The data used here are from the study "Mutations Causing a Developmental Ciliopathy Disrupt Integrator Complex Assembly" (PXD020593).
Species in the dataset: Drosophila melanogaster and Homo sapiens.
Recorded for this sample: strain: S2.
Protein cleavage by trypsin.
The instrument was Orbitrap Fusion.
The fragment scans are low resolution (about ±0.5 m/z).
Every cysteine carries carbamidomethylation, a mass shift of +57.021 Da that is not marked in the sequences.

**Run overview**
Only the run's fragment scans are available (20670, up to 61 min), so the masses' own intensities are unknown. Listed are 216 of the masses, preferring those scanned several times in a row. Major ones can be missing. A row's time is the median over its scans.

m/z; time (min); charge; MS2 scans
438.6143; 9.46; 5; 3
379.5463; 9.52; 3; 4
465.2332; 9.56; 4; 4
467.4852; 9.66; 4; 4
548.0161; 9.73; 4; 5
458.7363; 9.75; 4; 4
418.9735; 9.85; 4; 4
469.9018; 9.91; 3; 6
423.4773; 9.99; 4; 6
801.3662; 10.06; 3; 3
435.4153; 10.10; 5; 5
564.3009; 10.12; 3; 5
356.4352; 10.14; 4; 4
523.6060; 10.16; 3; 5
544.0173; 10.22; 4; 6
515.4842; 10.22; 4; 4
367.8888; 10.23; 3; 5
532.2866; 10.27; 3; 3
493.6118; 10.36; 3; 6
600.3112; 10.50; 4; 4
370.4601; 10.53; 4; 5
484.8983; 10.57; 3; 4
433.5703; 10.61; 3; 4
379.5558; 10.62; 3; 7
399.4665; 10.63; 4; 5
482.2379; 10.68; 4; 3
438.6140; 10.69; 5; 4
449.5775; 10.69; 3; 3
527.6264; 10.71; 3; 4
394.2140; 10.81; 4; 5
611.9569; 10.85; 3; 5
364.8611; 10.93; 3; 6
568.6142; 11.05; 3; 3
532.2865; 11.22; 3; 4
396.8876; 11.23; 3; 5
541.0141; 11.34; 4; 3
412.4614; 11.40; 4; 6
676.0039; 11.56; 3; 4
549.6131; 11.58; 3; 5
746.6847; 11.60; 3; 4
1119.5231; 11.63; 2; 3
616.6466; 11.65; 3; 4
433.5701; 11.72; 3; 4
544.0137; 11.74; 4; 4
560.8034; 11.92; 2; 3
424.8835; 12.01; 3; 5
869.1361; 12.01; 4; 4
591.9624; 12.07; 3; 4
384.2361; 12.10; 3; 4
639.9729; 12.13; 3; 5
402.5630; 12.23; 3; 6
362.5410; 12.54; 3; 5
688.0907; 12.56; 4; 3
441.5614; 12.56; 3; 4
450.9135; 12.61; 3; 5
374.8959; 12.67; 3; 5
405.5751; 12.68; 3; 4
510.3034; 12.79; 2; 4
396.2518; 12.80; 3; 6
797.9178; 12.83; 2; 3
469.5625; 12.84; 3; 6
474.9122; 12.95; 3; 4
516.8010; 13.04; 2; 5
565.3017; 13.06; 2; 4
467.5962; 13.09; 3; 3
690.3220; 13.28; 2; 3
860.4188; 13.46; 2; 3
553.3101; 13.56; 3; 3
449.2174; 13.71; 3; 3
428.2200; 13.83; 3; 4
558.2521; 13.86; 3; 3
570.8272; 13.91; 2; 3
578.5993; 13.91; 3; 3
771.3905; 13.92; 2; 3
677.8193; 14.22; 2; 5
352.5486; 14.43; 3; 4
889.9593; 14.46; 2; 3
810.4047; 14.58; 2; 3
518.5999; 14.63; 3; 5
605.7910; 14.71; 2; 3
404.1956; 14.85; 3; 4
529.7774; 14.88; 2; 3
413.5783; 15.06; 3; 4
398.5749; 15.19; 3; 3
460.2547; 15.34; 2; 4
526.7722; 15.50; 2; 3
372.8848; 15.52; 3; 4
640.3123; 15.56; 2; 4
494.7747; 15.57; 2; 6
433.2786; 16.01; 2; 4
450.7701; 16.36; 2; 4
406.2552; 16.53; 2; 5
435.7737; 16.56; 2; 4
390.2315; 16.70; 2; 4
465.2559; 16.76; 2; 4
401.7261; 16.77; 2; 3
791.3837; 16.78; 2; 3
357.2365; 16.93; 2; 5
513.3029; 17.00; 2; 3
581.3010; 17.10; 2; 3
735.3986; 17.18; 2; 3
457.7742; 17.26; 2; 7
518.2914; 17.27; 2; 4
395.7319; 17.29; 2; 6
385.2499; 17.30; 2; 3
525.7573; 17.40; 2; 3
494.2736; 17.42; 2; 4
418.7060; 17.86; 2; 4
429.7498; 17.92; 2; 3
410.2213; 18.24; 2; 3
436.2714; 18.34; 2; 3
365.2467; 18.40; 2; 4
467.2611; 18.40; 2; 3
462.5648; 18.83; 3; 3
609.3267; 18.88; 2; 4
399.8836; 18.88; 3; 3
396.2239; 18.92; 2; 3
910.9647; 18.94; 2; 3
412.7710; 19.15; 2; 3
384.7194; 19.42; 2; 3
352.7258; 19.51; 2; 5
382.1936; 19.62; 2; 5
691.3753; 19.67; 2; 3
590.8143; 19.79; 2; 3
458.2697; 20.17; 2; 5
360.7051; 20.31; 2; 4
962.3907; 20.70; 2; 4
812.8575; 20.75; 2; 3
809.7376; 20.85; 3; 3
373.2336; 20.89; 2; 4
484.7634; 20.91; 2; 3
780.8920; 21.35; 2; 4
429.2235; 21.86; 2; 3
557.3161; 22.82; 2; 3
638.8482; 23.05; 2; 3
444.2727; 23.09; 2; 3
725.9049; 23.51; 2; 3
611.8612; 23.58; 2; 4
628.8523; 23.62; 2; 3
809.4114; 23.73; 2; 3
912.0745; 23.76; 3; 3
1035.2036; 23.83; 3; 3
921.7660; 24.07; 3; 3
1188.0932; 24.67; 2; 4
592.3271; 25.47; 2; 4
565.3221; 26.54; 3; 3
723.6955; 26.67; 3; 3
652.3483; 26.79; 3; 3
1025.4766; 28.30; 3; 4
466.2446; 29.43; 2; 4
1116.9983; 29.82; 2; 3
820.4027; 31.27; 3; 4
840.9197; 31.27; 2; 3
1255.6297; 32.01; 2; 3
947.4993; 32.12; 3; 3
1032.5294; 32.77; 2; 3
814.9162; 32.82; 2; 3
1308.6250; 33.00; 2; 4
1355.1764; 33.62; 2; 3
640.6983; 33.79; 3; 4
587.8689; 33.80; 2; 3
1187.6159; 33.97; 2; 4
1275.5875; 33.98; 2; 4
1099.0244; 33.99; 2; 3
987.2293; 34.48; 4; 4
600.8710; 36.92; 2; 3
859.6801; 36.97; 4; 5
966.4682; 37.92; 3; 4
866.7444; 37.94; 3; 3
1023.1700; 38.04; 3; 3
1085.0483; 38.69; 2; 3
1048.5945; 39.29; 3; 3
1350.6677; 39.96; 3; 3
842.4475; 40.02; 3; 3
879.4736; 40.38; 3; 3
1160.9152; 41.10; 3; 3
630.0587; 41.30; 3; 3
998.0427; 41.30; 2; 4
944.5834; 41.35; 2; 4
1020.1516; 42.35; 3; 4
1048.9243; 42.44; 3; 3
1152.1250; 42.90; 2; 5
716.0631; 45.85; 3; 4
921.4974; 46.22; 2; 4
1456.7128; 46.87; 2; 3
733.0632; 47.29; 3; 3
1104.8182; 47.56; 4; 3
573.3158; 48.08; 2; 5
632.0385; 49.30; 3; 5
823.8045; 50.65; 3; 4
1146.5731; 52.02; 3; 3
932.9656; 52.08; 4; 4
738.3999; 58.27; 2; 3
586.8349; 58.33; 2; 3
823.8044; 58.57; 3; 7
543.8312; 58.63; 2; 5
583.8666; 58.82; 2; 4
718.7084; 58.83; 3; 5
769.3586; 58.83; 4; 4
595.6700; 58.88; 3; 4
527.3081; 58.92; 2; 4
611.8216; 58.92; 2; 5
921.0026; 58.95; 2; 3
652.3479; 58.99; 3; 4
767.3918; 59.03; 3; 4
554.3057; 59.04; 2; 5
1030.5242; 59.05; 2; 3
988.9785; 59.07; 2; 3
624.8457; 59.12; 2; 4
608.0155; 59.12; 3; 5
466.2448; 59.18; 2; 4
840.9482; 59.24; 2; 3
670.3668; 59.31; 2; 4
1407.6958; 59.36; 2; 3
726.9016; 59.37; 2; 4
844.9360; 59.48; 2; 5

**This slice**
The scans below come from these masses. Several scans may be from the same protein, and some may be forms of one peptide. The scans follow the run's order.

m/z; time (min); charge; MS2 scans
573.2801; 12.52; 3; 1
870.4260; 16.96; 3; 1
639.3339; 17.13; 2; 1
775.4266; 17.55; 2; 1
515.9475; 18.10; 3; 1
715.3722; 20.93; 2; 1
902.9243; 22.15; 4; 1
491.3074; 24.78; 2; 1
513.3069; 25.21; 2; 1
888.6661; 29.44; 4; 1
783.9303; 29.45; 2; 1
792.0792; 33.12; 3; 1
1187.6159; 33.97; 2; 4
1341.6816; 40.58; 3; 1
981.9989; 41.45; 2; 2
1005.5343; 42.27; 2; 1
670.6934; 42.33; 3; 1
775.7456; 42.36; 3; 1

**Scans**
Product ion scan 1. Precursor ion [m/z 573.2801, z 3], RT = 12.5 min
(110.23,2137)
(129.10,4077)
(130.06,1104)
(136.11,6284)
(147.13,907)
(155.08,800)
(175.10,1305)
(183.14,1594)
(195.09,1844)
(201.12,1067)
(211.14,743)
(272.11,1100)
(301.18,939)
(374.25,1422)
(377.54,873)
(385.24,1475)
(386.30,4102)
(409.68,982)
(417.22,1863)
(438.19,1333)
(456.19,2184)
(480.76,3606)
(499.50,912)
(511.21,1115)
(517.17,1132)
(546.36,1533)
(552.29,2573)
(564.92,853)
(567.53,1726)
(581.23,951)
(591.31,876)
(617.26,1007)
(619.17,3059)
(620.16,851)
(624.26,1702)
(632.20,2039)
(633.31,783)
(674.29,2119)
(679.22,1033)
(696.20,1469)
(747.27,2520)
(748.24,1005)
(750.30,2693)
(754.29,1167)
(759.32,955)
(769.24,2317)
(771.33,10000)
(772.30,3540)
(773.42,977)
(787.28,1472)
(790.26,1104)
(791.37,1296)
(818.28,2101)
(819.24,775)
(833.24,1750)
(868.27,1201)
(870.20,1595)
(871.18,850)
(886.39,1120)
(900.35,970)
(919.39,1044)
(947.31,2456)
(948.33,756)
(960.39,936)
Possible identities:
1. RDPSYQAEPGNTINR	99%
Annotated peaks: a1 (129.10), Imm-Y (136.11), y1 (175.10), b2 (272.11), b6^2 (374.25), y7^2 (386.30), b7^2 (409.68), b4-H2O (438.19), b4 (456.19), p-H2O^3 (567.53), y5 (617.26), b5 (619.17), b5 13C (620.16), y11^2 (632.20), y6 (674.29), b6 (747.27), b6 13C (748.24), y7-NH3 (754.29), y7 (771.33), b7 (818.28), b7 13C (819.24), y8 (900.35), b8 (947.31), b8 13C (948.33)

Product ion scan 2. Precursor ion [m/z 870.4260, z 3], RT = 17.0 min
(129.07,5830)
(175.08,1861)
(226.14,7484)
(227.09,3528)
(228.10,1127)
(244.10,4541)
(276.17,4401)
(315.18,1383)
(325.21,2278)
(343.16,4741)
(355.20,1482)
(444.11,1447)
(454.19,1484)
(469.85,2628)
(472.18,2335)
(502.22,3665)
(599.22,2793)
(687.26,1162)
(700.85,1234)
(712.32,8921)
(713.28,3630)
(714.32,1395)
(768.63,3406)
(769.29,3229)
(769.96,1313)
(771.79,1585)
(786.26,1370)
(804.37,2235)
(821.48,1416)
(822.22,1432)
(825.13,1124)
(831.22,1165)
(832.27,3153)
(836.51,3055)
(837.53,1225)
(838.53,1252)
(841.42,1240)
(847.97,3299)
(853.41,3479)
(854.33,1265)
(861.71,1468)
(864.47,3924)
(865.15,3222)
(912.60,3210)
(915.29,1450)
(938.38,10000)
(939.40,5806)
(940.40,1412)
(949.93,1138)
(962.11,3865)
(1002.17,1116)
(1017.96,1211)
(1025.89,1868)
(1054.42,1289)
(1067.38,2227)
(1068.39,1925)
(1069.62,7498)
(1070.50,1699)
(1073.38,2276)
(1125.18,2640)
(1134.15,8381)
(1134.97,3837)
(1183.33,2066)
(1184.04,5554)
Possible identities:
1. DKVESQVESAPKEDEPEPLPETR	99%
Annotated peaks: y1 (175.08), b2 (244.10), y2 (276.17), a3 (315.18), b3-H2O (325.21), b3 (343.16), b4-H2O (454.19), y8^2 (469.85), b4 (472.18), y4 (502.22), b6 (687.26), y6 (712.32), y6 13C (713.28), y13^2 (768.63), b14^2 (771.79), b7 (786.26), y14^2 (804.37), y22^3 (832.27), b15^2 (836.51), y7 (841.42), y15^2 (847.97), p-H2O^3 (864.47), y16^2 (912.60), b8 (915.29), y8 (938.38), y8 13C (939.40), b17^2 (949.93), y17^2 (962.11), y18^2 (1025.89), b19^2 (1054.42), y9 (1067.38), y19^2 (1069.62), b10 (1073.38), y20-H2O^2 (1125.18), y20^2 (1134.15), y21^2 (1184.04)

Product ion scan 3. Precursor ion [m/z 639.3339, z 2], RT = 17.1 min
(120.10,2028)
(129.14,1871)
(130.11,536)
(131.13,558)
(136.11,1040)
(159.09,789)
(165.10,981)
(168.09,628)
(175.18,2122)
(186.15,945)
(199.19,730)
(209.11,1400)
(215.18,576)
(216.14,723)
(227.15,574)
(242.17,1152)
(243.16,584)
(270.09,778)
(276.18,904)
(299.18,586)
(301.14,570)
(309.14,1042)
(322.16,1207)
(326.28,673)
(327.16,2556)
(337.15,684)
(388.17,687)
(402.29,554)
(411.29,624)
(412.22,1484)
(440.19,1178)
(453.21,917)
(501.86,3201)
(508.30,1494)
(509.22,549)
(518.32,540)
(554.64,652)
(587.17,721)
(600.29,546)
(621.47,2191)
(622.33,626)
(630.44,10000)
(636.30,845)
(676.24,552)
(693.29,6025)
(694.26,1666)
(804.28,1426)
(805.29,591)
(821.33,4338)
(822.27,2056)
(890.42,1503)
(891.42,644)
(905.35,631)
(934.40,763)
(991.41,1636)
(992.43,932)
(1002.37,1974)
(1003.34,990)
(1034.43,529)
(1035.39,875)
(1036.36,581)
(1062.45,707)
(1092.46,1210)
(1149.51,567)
Possible identities:
1. QGTGLQGQSVFR	99%
Annotated peaks: Imm-F (120.10), b2-H2O (168.09), y1 (175.18), b2 (186.15), b3-NH3 (270.09), y2 (322.16), b4-NH3 (327.16), y7^2 (411.29), b5-NH3 (440.19), y4 (508.30), y4 13C (509.22), p-H2O^2 (630.44), y5 (636.30), y6-NH3 (676.24), y6 (693.29), y6 13C (694.26), y7-NH3 (804.28), y7-NH3 13C (805.29), y7 (821.33), y7 13C (822.27), y8 (934.40), y9 (991.41), y9 13C (992.43), y10 (1092.46), y11 (1149.51)

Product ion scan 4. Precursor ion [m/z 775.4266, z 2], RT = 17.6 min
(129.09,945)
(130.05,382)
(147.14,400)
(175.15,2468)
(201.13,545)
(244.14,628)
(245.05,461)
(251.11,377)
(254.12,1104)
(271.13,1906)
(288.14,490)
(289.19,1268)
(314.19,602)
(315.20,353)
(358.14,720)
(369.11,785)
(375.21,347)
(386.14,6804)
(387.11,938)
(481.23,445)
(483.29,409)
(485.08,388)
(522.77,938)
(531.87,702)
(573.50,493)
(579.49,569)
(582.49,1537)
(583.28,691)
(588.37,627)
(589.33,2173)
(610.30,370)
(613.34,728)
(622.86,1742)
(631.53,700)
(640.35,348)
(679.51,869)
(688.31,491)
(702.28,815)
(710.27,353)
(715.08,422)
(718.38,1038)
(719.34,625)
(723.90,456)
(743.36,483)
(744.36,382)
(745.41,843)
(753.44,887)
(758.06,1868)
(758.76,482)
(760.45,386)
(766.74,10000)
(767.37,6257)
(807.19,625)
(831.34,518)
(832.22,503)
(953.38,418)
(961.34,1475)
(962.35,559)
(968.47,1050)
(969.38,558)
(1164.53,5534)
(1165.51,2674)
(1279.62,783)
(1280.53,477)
Possible identities:
1. NRDPVHLETLSIR	99%
Annotated peaks: y1 (175.15), b2-NH3 (254.12), b2 (271.13), y2 (288.14), b3-NH3 (369.11), y3 (375.21), b3 (386.14), b3 13C (387.11), b4 (483.29), b5 (582.49), y5 (589.33), y11^2 (640.35), b12-H2O^2 (679.51), b6-NH3 (702.28), y6 (718.38), p-H2O^2 (766.74), p-NH3^2 (767.37), y7 (831.34), b8 (961.34), b8 13C (962.35), y8 (968.47), y8 13C (969.38), y10 (1164.53), y10 13C (1165.51), y11 (1279.62), y11 13C (1280.53)

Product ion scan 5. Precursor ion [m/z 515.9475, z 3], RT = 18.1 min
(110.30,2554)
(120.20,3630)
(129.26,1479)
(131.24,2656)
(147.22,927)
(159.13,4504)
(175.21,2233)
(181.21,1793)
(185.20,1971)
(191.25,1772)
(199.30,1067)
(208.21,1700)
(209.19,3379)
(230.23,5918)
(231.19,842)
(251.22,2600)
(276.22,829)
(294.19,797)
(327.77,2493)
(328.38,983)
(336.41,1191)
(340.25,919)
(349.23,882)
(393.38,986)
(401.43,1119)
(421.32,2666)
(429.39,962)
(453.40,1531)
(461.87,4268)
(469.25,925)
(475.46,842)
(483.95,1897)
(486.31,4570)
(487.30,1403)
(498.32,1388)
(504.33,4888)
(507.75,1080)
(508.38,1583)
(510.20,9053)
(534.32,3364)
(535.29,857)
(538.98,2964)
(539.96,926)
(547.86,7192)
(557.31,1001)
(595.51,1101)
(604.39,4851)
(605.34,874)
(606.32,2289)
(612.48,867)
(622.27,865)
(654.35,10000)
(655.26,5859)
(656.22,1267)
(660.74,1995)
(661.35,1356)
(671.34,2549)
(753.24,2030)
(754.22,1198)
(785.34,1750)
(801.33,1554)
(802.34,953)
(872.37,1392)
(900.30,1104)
Possible identities:
1. QPLLGDHNHLFVR	99%
Annotated peaks: Imm-F (120.20), y1 (175.21), b2-H2O (208.21), y5^2 (336.41), y6^2 (393.38), y3 (421.32), b8-H2O^2 (429.39), y7^2 (461.87), p-H2O^3 (510.20), y4 (534.32), y4 13C (535.29), y9^2 (547.86), y10^2 (604.39), y11^2 (660.74), y5 (671.34), y6 (785.34)

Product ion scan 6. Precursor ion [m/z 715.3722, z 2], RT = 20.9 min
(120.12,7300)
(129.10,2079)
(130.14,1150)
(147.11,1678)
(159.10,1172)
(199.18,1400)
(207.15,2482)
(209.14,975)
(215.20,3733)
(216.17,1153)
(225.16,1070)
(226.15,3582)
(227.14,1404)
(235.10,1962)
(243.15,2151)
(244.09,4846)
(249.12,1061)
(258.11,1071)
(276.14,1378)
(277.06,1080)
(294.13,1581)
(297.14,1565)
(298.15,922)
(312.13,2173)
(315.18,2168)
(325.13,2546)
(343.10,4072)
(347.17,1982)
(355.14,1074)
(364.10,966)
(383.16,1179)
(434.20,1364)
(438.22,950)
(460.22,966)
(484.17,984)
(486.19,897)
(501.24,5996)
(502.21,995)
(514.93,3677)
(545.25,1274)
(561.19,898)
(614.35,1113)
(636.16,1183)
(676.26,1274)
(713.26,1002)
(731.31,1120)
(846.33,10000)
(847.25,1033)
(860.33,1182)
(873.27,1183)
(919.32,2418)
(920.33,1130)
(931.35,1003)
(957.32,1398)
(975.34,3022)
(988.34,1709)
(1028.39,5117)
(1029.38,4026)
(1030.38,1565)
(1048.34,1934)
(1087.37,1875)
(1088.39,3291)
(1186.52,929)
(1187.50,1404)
Possible identities:
1. VSGVVDCVLPQEK	99%
Annotated peaks: y1-H2O (129.10), y1 (147.11), a2 (159.10), b3-H2O (226.15), b3 (244.09), y2-H2O (258.11), y2 (276.14), a4 (315.18), b4-H2O (325.13), b4 (343.10), y4-NH3 (484.17), y4 (501.24), y4 13C (502.21), y5 (614.35), y6 (713.26), y7 (873.27), y8 (988.34), y9 (1087.37), y10 (1186.52)

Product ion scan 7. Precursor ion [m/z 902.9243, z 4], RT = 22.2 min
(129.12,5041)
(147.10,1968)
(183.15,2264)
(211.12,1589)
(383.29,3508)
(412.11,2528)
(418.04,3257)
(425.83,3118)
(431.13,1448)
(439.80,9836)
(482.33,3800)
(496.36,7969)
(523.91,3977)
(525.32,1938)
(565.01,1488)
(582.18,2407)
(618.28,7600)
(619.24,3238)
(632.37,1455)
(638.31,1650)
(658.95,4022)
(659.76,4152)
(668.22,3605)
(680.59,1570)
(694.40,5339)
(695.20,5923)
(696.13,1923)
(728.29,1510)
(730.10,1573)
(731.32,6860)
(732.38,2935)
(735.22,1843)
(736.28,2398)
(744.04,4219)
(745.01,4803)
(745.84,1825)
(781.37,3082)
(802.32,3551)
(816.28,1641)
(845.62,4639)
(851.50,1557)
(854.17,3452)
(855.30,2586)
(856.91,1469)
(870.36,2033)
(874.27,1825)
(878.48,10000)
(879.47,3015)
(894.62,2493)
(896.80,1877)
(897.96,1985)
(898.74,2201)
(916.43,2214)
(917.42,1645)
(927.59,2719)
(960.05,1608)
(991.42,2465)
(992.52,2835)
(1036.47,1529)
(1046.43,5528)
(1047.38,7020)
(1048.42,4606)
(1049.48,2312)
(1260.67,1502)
Possible identities:
1. KKPGAGEPLIGGGTSS[Phospho]YQHDEGSDDENAISLSAIK	40%
2. KKPGAGEPLIGGGTS[Phospho]SYQHDEGSDDENAISLSAIK	35%
3. KKPGAGEPLIGGGTSSYQHDEGS[Phospho]DDENAISLSAIK	10%
4. KKPGAGEPLIGGGT[Phospho]SSYQHDEGSDDENAISLSAIK	5%
The peaks do not settle the modification site.
Annotated peaks, taking the likeliest candidate: b2^2 (129.12), y1 (147.10), b8^2 (383.29), y4 (418.04), b9^2 (439.80), b5 (482.33), b10^2 (496.36), b13^2 (582.18), y6 (618.28), y6 13C (619.24), b14^2 (632.37), y12^2 (638.31), b7 (668.22), y7 (731.32), y7 13C (732.38), y8 (802.32), y22^3 (816.28), p-H3PO4^4 (878.48), y9 (916.43), y9 13C (917.42), b28^3 (960.05), b10 (991.42), y19^2 or b21-H3PO4^2 (1046.43), y25-H3PO4^2 (1260.67)

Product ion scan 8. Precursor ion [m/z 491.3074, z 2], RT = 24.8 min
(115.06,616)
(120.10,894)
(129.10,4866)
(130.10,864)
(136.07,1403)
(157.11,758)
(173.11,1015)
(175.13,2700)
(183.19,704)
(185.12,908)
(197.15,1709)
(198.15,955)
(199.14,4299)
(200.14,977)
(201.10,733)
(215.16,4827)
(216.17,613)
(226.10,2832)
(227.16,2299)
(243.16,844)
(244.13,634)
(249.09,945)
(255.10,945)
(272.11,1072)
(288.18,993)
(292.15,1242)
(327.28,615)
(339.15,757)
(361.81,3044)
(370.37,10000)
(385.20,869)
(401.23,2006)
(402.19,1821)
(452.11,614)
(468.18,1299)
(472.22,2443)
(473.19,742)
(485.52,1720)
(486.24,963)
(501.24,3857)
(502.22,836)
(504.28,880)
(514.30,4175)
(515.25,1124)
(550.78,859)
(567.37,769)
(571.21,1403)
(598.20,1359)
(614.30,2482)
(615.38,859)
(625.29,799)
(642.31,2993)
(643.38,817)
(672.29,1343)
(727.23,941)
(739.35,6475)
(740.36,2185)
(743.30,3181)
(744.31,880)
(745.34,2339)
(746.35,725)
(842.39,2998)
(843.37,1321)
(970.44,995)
Possible identities:
1. ELPQILIR	95%
Annotated peaks: y1-H2O (157.11), y1 (175.13), a2 (215.16), b2 (243.16), y2 (288.18), y6^2 (370.37), y3 (401.23), b4 (468.18), y4 (514.30), y4 13C (515.25), y5-NH3 (625.29), y5 (642.31), y5 13C (643.38), y6 (739.35), y6 13C (740.36)

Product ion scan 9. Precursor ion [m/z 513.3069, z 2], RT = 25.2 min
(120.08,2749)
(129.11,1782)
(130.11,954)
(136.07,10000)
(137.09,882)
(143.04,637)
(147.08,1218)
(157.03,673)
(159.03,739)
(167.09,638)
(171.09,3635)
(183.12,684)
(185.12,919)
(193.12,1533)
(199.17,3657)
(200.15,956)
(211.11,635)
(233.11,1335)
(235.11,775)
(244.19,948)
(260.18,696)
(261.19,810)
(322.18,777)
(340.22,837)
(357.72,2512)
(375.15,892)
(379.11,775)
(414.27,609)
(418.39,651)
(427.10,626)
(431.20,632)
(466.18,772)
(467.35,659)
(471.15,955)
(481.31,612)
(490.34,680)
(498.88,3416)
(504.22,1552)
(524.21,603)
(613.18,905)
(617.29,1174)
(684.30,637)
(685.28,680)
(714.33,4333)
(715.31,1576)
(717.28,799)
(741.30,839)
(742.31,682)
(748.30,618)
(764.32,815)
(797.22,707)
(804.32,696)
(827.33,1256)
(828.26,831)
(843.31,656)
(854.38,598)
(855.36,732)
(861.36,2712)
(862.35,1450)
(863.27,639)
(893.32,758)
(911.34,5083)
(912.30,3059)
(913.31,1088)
Possible identities:
1. VVIPLEMPK	99%
Annotated peaks: y1-H2O (129.11), y1 (147.08), a2 (171.09), b2 (199.17), y2 (244.19), y6^2 (357.72), y3 (375.15), y7^2 (414.27), y5 (617.29), y6 (714.33), y6 13C (715.31), b7-H2O (764.32), y7 (827.33), y7 13C (828.26)

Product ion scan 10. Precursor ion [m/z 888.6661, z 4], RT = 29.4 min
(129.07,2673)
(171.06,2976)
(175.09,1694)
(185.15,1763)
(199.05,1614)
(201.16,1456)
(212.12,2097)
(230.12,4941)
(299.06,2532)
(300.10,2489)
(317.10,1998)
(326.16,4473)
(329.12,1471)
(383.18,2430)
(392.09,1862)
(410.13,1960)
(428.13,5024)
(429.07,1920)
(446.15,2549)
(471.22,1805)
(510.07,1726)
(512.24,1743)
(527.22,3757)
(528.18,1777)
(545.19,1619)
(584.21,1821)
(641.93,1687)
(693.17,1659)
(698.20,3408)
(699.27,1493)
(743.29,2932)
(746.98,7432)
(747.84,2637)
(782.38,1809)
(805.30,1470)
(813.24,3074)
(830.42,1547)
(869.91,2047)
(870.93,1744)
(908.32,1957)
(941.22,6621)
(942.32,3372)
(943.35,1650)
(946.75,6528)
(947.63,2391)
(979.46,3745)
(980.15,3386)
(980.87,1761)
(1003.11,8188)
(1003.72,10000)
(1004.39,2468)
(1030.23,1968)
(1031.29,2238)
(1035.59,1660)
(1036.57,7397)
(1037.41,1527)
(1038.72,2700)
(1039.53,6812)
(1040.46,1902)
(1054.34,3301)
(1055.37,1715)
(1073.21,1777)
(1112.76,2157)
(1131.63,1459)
Possible identities:
1. ESTQVAVDDSEEGKPAESEAPLDLLQDWEHAR	99%
Annotated peaks: y1 (175.09), b2-H2O (199.05), y3 (383.18), b4-H2O (428.13), b4 (446.15), y7^2 (471.22), y4 (512.24), b5-H2O (527.22), b5-H2O 13C (528.18), b5 (545.19), y9^2 (584.21), y10^2 (641.93), y18^3 (693.17), y5 (698.20), y5 13C (699.27), y12^2 (746.98), y13^2 (782.38), y6 (813.24), b8 (830.42), y23^3 (869.91), y24^3 (908.32), y7 (941.22), y7 13C (942.32), y25^3 (946.75), y26^3 (979.46), y27^3 (1003.11), y8 (1054.34), y8 13C (1055.37), y30^3 (1112.76), y20^2 (1131.63)

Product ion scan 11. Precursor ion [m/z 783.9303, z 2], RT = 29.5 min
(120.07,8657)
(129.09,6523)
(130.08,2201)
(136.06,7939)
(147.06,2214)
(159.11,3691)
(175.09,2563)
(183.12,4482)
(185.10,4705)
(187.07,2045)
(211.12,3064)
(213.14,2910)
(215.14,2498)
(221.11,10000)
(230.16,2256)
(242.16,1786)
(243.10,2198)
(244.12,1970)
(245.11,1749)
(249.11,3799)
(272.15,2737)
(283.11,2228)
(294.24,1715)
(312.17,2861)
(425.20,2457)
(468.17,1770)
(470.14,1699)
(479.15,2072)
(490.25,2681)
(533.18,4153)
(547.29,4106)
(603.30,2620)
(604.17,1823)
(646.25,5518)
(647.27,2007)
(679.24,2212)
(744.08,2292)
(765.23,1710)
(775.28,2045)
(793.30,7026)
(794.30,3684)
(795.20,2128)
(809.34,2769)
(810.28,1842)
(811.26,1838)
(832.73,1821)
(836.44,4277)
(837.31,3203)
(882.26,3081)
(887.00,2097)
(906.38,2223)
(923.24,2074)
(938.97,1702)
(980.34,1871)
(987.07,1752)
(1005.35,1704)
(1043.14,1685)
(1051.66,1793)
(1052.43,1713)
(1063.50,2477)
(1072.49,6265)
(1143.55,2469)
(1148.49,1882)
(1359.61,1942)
Possible identities:
1. VIYQNLAAFESALK	90%
Annotated peaks: Imm-F (120.07), y1-H2O (129.09), Imm-Y (136.06), y1 (147.06), a2 (185.10), b2 (213.14), y2-H2O (242.16), y2-NH3 (243.10), y5 (547.29), y7 (765.23), y8 (836.44), y10 (1063.50)

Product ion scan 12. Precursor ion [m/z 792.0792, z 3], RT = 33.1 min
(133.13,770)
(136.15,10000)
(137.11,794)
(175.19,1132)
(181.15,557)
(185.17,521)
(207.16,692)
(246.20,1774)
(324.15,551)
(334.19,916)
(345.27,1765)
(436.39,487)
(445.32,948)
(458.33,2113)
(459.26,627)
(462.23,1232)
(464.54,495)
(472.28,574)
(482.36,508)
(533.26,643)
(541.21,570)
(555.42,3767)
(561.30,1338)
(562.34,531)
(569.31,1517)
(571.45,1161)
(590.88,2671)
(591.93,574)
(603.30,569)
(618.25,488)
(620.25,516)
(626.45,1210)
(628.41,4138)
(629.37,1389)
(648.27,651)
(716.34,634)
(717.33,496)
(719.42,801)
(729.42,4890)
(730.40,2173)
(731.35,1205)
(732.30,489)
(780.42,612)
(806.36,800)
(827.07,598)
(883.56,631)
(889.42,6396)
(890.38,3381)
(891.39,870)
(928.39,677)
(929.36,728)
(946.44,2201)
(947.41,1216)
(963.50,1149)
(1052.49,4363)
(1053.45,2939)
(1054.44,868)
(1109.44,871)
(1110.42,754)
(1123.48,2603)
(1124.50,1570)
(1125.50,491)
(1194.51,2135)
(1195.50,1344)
Possible identities:
1. YGIQVGLTNYAAAYCTGLLVAR	99%
Annotated peaks: Imm-Y (136.15), y1 (175.19), y2 (246.20), b3 (334.19), y3 (345.27), y8^2 (445.32), y4 (458.33), y4 13C (459.26), b4 (462.23), a5 (533.26), b10^2 (555.42), b5 (561.30), y5 (571.45), b11^2 (590.88), b6 (618.25), b12^2 (626.45), y6 (628.41), y6 13C (629.37), y7 (729.42), y7 13C (730.40), y8 (889.42), y8 13C (890.38), b9-H2O (928.39), b9-NH3 (929.36), b9 (946.44), b9 13C (947.41), y9 (1052.49), y9 13C (1053.45), b10 (1109.44), b10 13C (1110.42), y10 (1123.48), y10 13C (1124.50), y11 (1194.51), y11 13C (1195.50)

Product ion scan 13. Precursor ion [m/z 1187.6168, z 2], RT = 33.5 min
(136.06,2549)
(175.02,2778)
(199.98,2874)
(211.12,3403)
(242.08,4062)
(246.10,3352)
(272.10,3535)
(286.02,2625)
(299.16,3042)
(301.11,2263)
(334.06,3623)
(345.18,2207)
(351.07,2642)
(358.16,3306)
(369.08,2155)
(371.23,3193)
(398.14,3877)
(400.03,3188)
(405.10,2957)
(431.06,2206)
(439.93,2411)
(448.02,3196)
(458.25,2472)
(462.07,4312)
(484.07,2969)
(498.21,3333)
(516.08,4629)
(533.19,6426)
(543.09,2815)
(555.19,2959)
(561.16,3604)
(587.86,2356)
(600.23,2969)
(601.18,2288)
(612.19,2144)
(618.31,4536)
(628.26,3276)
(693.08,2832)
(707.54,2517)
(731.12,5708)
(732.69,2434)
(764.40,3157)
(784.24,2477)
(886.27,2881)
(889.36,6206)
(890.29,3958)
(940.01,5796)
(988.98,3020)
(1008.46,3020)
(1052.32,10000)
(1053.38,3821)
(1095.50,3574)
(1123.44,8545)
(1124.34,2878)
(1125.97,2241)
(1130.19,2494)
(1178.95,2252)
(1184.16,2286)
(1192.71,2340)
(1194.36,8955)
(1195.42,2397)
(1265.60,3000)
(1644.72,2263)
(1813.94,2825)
Same neutral mass as scan 12, in a different charge state and at about the same time. Recurring here: scan 12's y2, y3, y4, y6, y8, y9, y10 and y11.
Possible identities:
1. YGIQVGLTNYAAAYCTGLLVAR	99%
Annotated peaks: y1 (175.02), y2 (246.10), b3 (334.06), y3 (345.18), y4 (458.25), b4 (462.07), a5 (533.19), b5-H2O (543.09), b5 (561.16), b6-H2O (600.23), b6 (618.31), y6 (628.26), y8 (889.36), y8 13C (890.29), y9 (1052.32), y9 13C (1053.38), y10 (1123.44), y10 13C (1124.34), y11 (1194.36), y11 13C (1195.42), y12 (1265.60), y17 (1813.94)

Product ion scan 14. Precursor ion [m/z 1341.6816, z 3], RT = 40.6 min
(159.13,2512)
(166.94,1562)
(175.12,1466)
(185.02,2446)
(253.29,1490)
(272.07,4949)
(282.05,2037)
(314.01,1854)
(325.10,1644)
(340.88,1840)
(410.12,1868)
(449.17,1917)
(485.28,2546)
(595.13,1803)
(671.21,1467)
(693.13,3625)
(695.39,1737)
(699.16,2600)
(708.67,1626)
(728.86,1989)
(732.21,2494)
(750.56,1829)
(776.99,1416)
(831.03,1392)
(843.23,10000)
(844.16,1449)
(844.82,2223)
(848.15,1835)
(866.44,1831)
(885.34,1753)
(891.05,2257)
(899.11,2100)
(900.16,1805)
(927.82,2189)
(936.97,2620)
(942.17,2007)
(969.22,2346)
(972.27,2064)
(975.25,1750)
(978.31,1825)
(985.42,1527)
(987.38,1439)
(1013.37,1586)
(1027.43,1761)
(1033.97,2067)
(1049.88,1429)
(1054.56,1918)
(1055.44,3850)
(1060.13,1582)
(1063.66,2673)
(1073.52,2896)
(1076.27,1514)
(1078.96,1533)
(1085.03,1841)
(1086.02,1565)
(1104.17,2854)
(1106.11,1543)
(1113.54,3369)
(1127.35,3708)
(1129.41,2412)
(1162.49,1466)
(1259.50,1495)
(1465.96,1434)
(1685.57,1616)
Possible identities:
1. VLGTPNEDSWPGVSHLSDYVALPSFPAITSWSQLVPR	85%
2. another sequence or form	15%
Annotated peaks: Imm-W (159.13), y1 (175.12), a2 (185.02), y2 (272.07), y5-NH3 (595.13), b7-H2O (693.13), y6 (699.16), y15^2 (843.23), y7 (885.34), y8 (972.27), y18^2 (985.42), y9-H2O (1055.44), y9 (1073.52), y15 (1685.57)

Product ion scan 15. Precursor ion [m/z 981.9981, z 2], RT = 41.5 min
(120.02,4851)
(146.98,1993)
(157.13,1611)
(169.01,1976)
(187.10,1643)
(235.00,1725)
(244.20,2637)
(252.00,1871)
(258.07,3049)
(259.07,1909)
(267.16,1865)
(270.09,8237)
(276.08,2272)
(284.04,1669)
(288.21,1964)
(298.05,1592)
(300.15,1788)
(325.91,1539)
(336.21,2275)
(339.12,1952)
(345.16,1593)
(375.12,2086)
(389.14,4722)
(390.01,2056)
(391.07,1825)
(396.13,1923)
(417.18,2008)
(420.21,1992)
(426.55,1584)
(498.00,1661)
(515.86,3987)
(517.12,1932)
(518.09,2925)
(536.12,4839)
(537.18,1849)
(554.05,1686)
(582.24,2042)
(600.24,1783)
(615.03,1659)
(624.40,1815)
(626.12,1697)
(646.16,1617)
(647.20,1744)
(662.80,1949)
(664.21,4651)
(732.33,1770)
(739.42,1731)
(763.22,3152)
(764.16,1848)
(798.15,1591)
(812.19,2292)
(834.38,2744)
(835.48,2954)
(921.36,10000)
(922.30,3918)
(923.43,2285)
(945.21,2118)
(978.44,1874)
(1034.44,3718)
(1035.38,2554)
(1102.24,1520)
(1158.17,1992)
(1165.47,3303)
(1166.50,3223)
Possible identities:
1. VSTFFSEMLSAVQFIEK	99%
Annotated peaks: Imm-F (120.02), y1 (146.98), b2-H2O (169.01), b2 (187.10), b3-H2O (270.09), y2 (276.08), y3 (389.14), b4-H2O (417.18), y4 (536.12), y4 13C (537.18), b5 (582.24), y5-NH3 (647.20), y5 (664.21), y6 (763.22), y6 13C (764.16), b7 (798.15), y7 (834.38), y8 (921.36), y8 13C (922.30), y9 (1034.44), y9 13C (1035.38), y10 (1165.47)

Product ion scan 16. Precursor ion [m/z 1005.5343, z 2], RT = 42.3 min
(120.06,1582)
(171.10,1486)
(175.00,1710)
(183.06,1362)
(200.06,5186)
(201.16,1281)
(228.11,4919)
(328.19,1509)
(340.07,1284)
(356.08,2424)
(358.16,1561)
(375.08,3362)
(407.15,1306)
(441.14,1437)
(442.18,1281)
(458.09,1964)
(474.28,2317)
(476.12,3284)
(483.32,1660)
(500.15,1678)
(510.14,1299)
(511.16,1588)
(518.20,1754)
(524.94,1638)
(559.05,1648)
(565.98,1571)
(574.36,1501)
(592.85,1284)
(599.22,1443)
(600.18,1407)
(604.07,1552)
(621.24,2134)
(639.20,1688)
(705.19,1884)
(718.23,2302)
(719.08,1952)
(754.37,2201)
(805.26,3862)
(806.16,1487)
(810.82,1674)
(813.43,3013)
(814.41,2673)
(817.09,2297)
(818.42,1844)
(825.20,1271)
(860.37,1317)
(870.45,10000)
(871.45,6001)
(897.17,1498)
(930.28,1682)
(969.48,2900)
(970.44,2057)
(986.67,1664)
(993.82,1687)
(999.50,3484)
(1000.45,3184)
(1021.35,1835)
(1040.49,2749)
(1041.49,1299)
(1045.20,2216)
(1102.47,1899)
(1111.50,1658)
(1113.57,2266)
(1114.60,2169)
Possible identities:
1. NIFTYMEAAVGPLELLTK	99%
Annotated peaks: Imm-F (120.06), a2 (200.06), b2 (228.11), b3-NH3 (358.16), b3 (375.08), b4-H2O (458.09), y4 (474.28), b4 (476.12), b5-H2O (621.24), b5 (639.20), y7 (813.43), y15^2 (818.42), y8 (870.45), y8 13C (871.45), y9 (969.48), y10 (1040.49), y11 (1111.50)

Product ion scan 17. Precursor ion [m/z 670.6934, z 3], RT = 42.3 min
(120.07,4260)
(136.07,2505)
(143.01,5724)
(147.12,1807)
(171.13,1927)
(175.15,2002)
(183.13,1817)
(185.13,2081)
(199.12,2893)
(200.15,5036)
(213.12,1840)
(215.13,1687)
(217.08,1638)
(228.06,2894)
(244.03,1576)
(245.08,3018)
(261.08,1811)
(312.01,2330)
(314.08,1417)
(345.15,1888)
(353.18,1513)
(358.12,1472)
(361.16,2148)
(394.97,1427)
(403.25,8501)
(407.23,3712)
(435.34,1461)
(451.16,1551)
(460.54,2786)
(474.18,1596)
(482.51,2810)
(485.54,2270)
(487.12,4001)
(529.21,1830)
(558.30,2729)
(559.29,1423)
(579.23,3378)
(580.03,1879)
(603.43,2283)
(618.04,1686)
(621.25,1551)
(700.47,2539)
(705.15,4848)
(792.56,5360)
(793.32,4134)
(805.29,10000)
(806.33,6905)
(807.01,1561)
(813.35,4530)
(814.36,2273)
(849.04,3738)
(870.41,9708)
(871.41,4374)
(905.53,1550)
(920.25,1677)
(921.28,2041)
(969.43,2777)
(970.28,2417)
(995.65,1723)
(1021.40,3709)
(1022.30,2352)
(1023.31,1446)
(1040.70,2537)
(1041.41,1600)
The same neutral mass as scan 16, in a different charge state and at about the same time. The peaks in common include scan 16's b2, y4, y7, y8, y9 and y10.
Possible identities:
1. NIFTYMEAAVGPLELLTK	99%
Annotated peaks: Imm-F (120.07), Imm-Y (136.07), y1 (147.12), a2 (200.15), b2 (228.06), b3-NH3 (358.12), y3 (361.16), y7^2 (407.23), y4 (474.18), y5 (603.43), b5-H2O or y12^2 (621.25), y7 (813.35), y7 13C (814.36), y8 (870.41), y8 13C (871.41), y9 (969.43), y10 (1040.70), b9 (1041.41)

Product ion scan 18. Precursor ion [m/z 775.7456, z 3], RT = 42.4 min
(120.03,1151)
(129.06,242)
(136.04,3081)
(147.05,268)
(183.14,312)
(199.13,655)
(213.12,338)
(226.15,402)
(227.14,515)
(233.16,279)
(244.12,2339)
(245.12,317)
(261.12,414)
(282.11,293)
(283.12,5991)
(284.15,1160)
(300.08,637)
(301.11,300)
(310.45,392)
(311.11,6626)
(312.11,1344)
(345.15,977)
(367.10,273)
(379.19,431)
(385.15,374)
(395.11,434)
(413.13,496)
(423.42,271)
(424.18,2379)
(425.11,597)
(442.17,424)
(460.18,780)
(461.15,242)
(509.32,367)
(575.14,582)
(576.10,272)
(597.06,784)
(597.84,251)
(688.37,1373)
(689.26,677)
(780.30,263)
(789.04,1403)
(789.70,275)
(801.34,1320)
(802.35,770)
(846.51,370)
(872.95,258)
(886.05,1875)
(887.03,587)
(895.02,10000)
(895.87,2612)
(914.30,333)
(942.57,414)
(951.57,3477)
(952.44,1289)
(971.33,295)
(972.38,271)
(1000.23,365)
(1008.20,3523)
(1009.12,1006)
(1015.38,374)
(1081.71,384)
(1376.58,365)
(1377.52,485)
Possible identities:
1. YFILPDSLPLETLLIDDTPK with a sodium ion in place of a proton (+21.982 Da) (unlocalised)	90%
Annotated peaks: Imm-F (120.03), y1-H2O (129.06), Imm-Y (136.04), y1 (147.05), y2-H2O (226.15), y2-NH3 (227.14), y2 (244.12), a2 (283.12), b2 (311.11), y3 (345.15), b3 (424.18), b3 13C (425.11), y4-H2O (442.17), y4 (460.18), y4 13C (461.15), a4 (509.32), y5 (575.14), y5 13C (576.10), y6 (688.37), y6 13C (689.26), y14^2 (789.04), y7 (801.34), y7 13C (802.35), y15^2 (846.51), y16-H2O^2 (886.05), y16^2 (895.02), y17^2 (951.57), y18^2 (1008.20), y9 (1015.38), y12 (1376.58)

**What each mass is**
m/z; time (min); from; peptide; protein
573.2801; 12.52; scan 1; RDPSYQAEPGNTINR; LD20423p (Q9VQJ6)
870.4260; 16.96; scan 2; DKVESQVESAPKEDEPEPLPETR; Atu
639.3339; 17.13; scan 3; QGTGLQGQSVFR; Atu
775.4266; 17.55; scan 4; NRDPVHLETLSIR; SmD1
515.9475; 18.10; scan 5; QPLLGDHNHLFVR; Atu
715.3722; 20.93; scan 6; VSGVVDCVLPQEK; E(bx)
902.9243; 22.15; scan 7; KKPGAGEPLIGGGTSS[Phospho]YQHDEGSDDENAISLSAIK (site uncertain); Atu
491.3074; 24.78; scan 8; ELPQILIR; Lsm11
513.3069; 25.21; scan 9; VVIPLEMPK; E(bx)
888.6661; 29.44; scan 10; ESTQVAVDDSEEGKPAESEAPLDLLQDWEHAR; E(bx)
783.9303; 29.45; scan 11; VIYQNLAAFESALK; Lsm11
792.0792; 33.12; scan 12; YGIQVGLTNYAAAYCTGLLVAR; RpL5
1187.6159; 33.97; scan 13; YGIQVGLTNYAAAYCTGLLVAR; RpL5
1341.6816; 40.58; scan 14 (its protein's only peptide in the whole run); VLGTPNEDSWPGVSHLSDYVALPSFPAITSWSQLVPR; Cdk5 (rests on one peptide)
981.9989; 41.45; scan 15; VSTFFSEMLSAVQFIEK; Fam114A
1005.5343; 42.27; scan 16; NIFTYMEAAVGPLELLTK; Lsm11
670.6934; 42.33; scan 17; NIFTYMEAAVGPLELLTK; Lsm11
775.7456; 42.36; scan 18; YFILPDSLPLETLLIDDTPK plus a sodium ion in place of a proton (+21.982 Da), site not determined; SmD1

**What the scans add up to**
- Scans 2, 3, 5 and 7: 4 peptides of Another transcription unit protein (Atu, Q94546). These scans cover residues 357-379, 484-508 and 580-614 of its 725 residues.
- Scans 4 and 18: 2 peptides of Probable small nuclear ribonucleoprotein Sm D1 (SmD1, Q9VU02). These scans cover residues 49-61 and 67-86 of its 124 residues.
- Scans 6, 9 and 10: 3 peptides of Nucleosome-remodeling factor subunit NURF301 (E(bx), Q9W0T1). These scans cover residues 388-400, 1030-1061 and 1389-1397 of its 2669 residues.
- Scans 8, 11, 16 and 17: 3 peptides of SD11312p (Lsm11, Q8MRZ3). These scans cover residues 47-60, 119-136 and 236-243 of its 256 residues.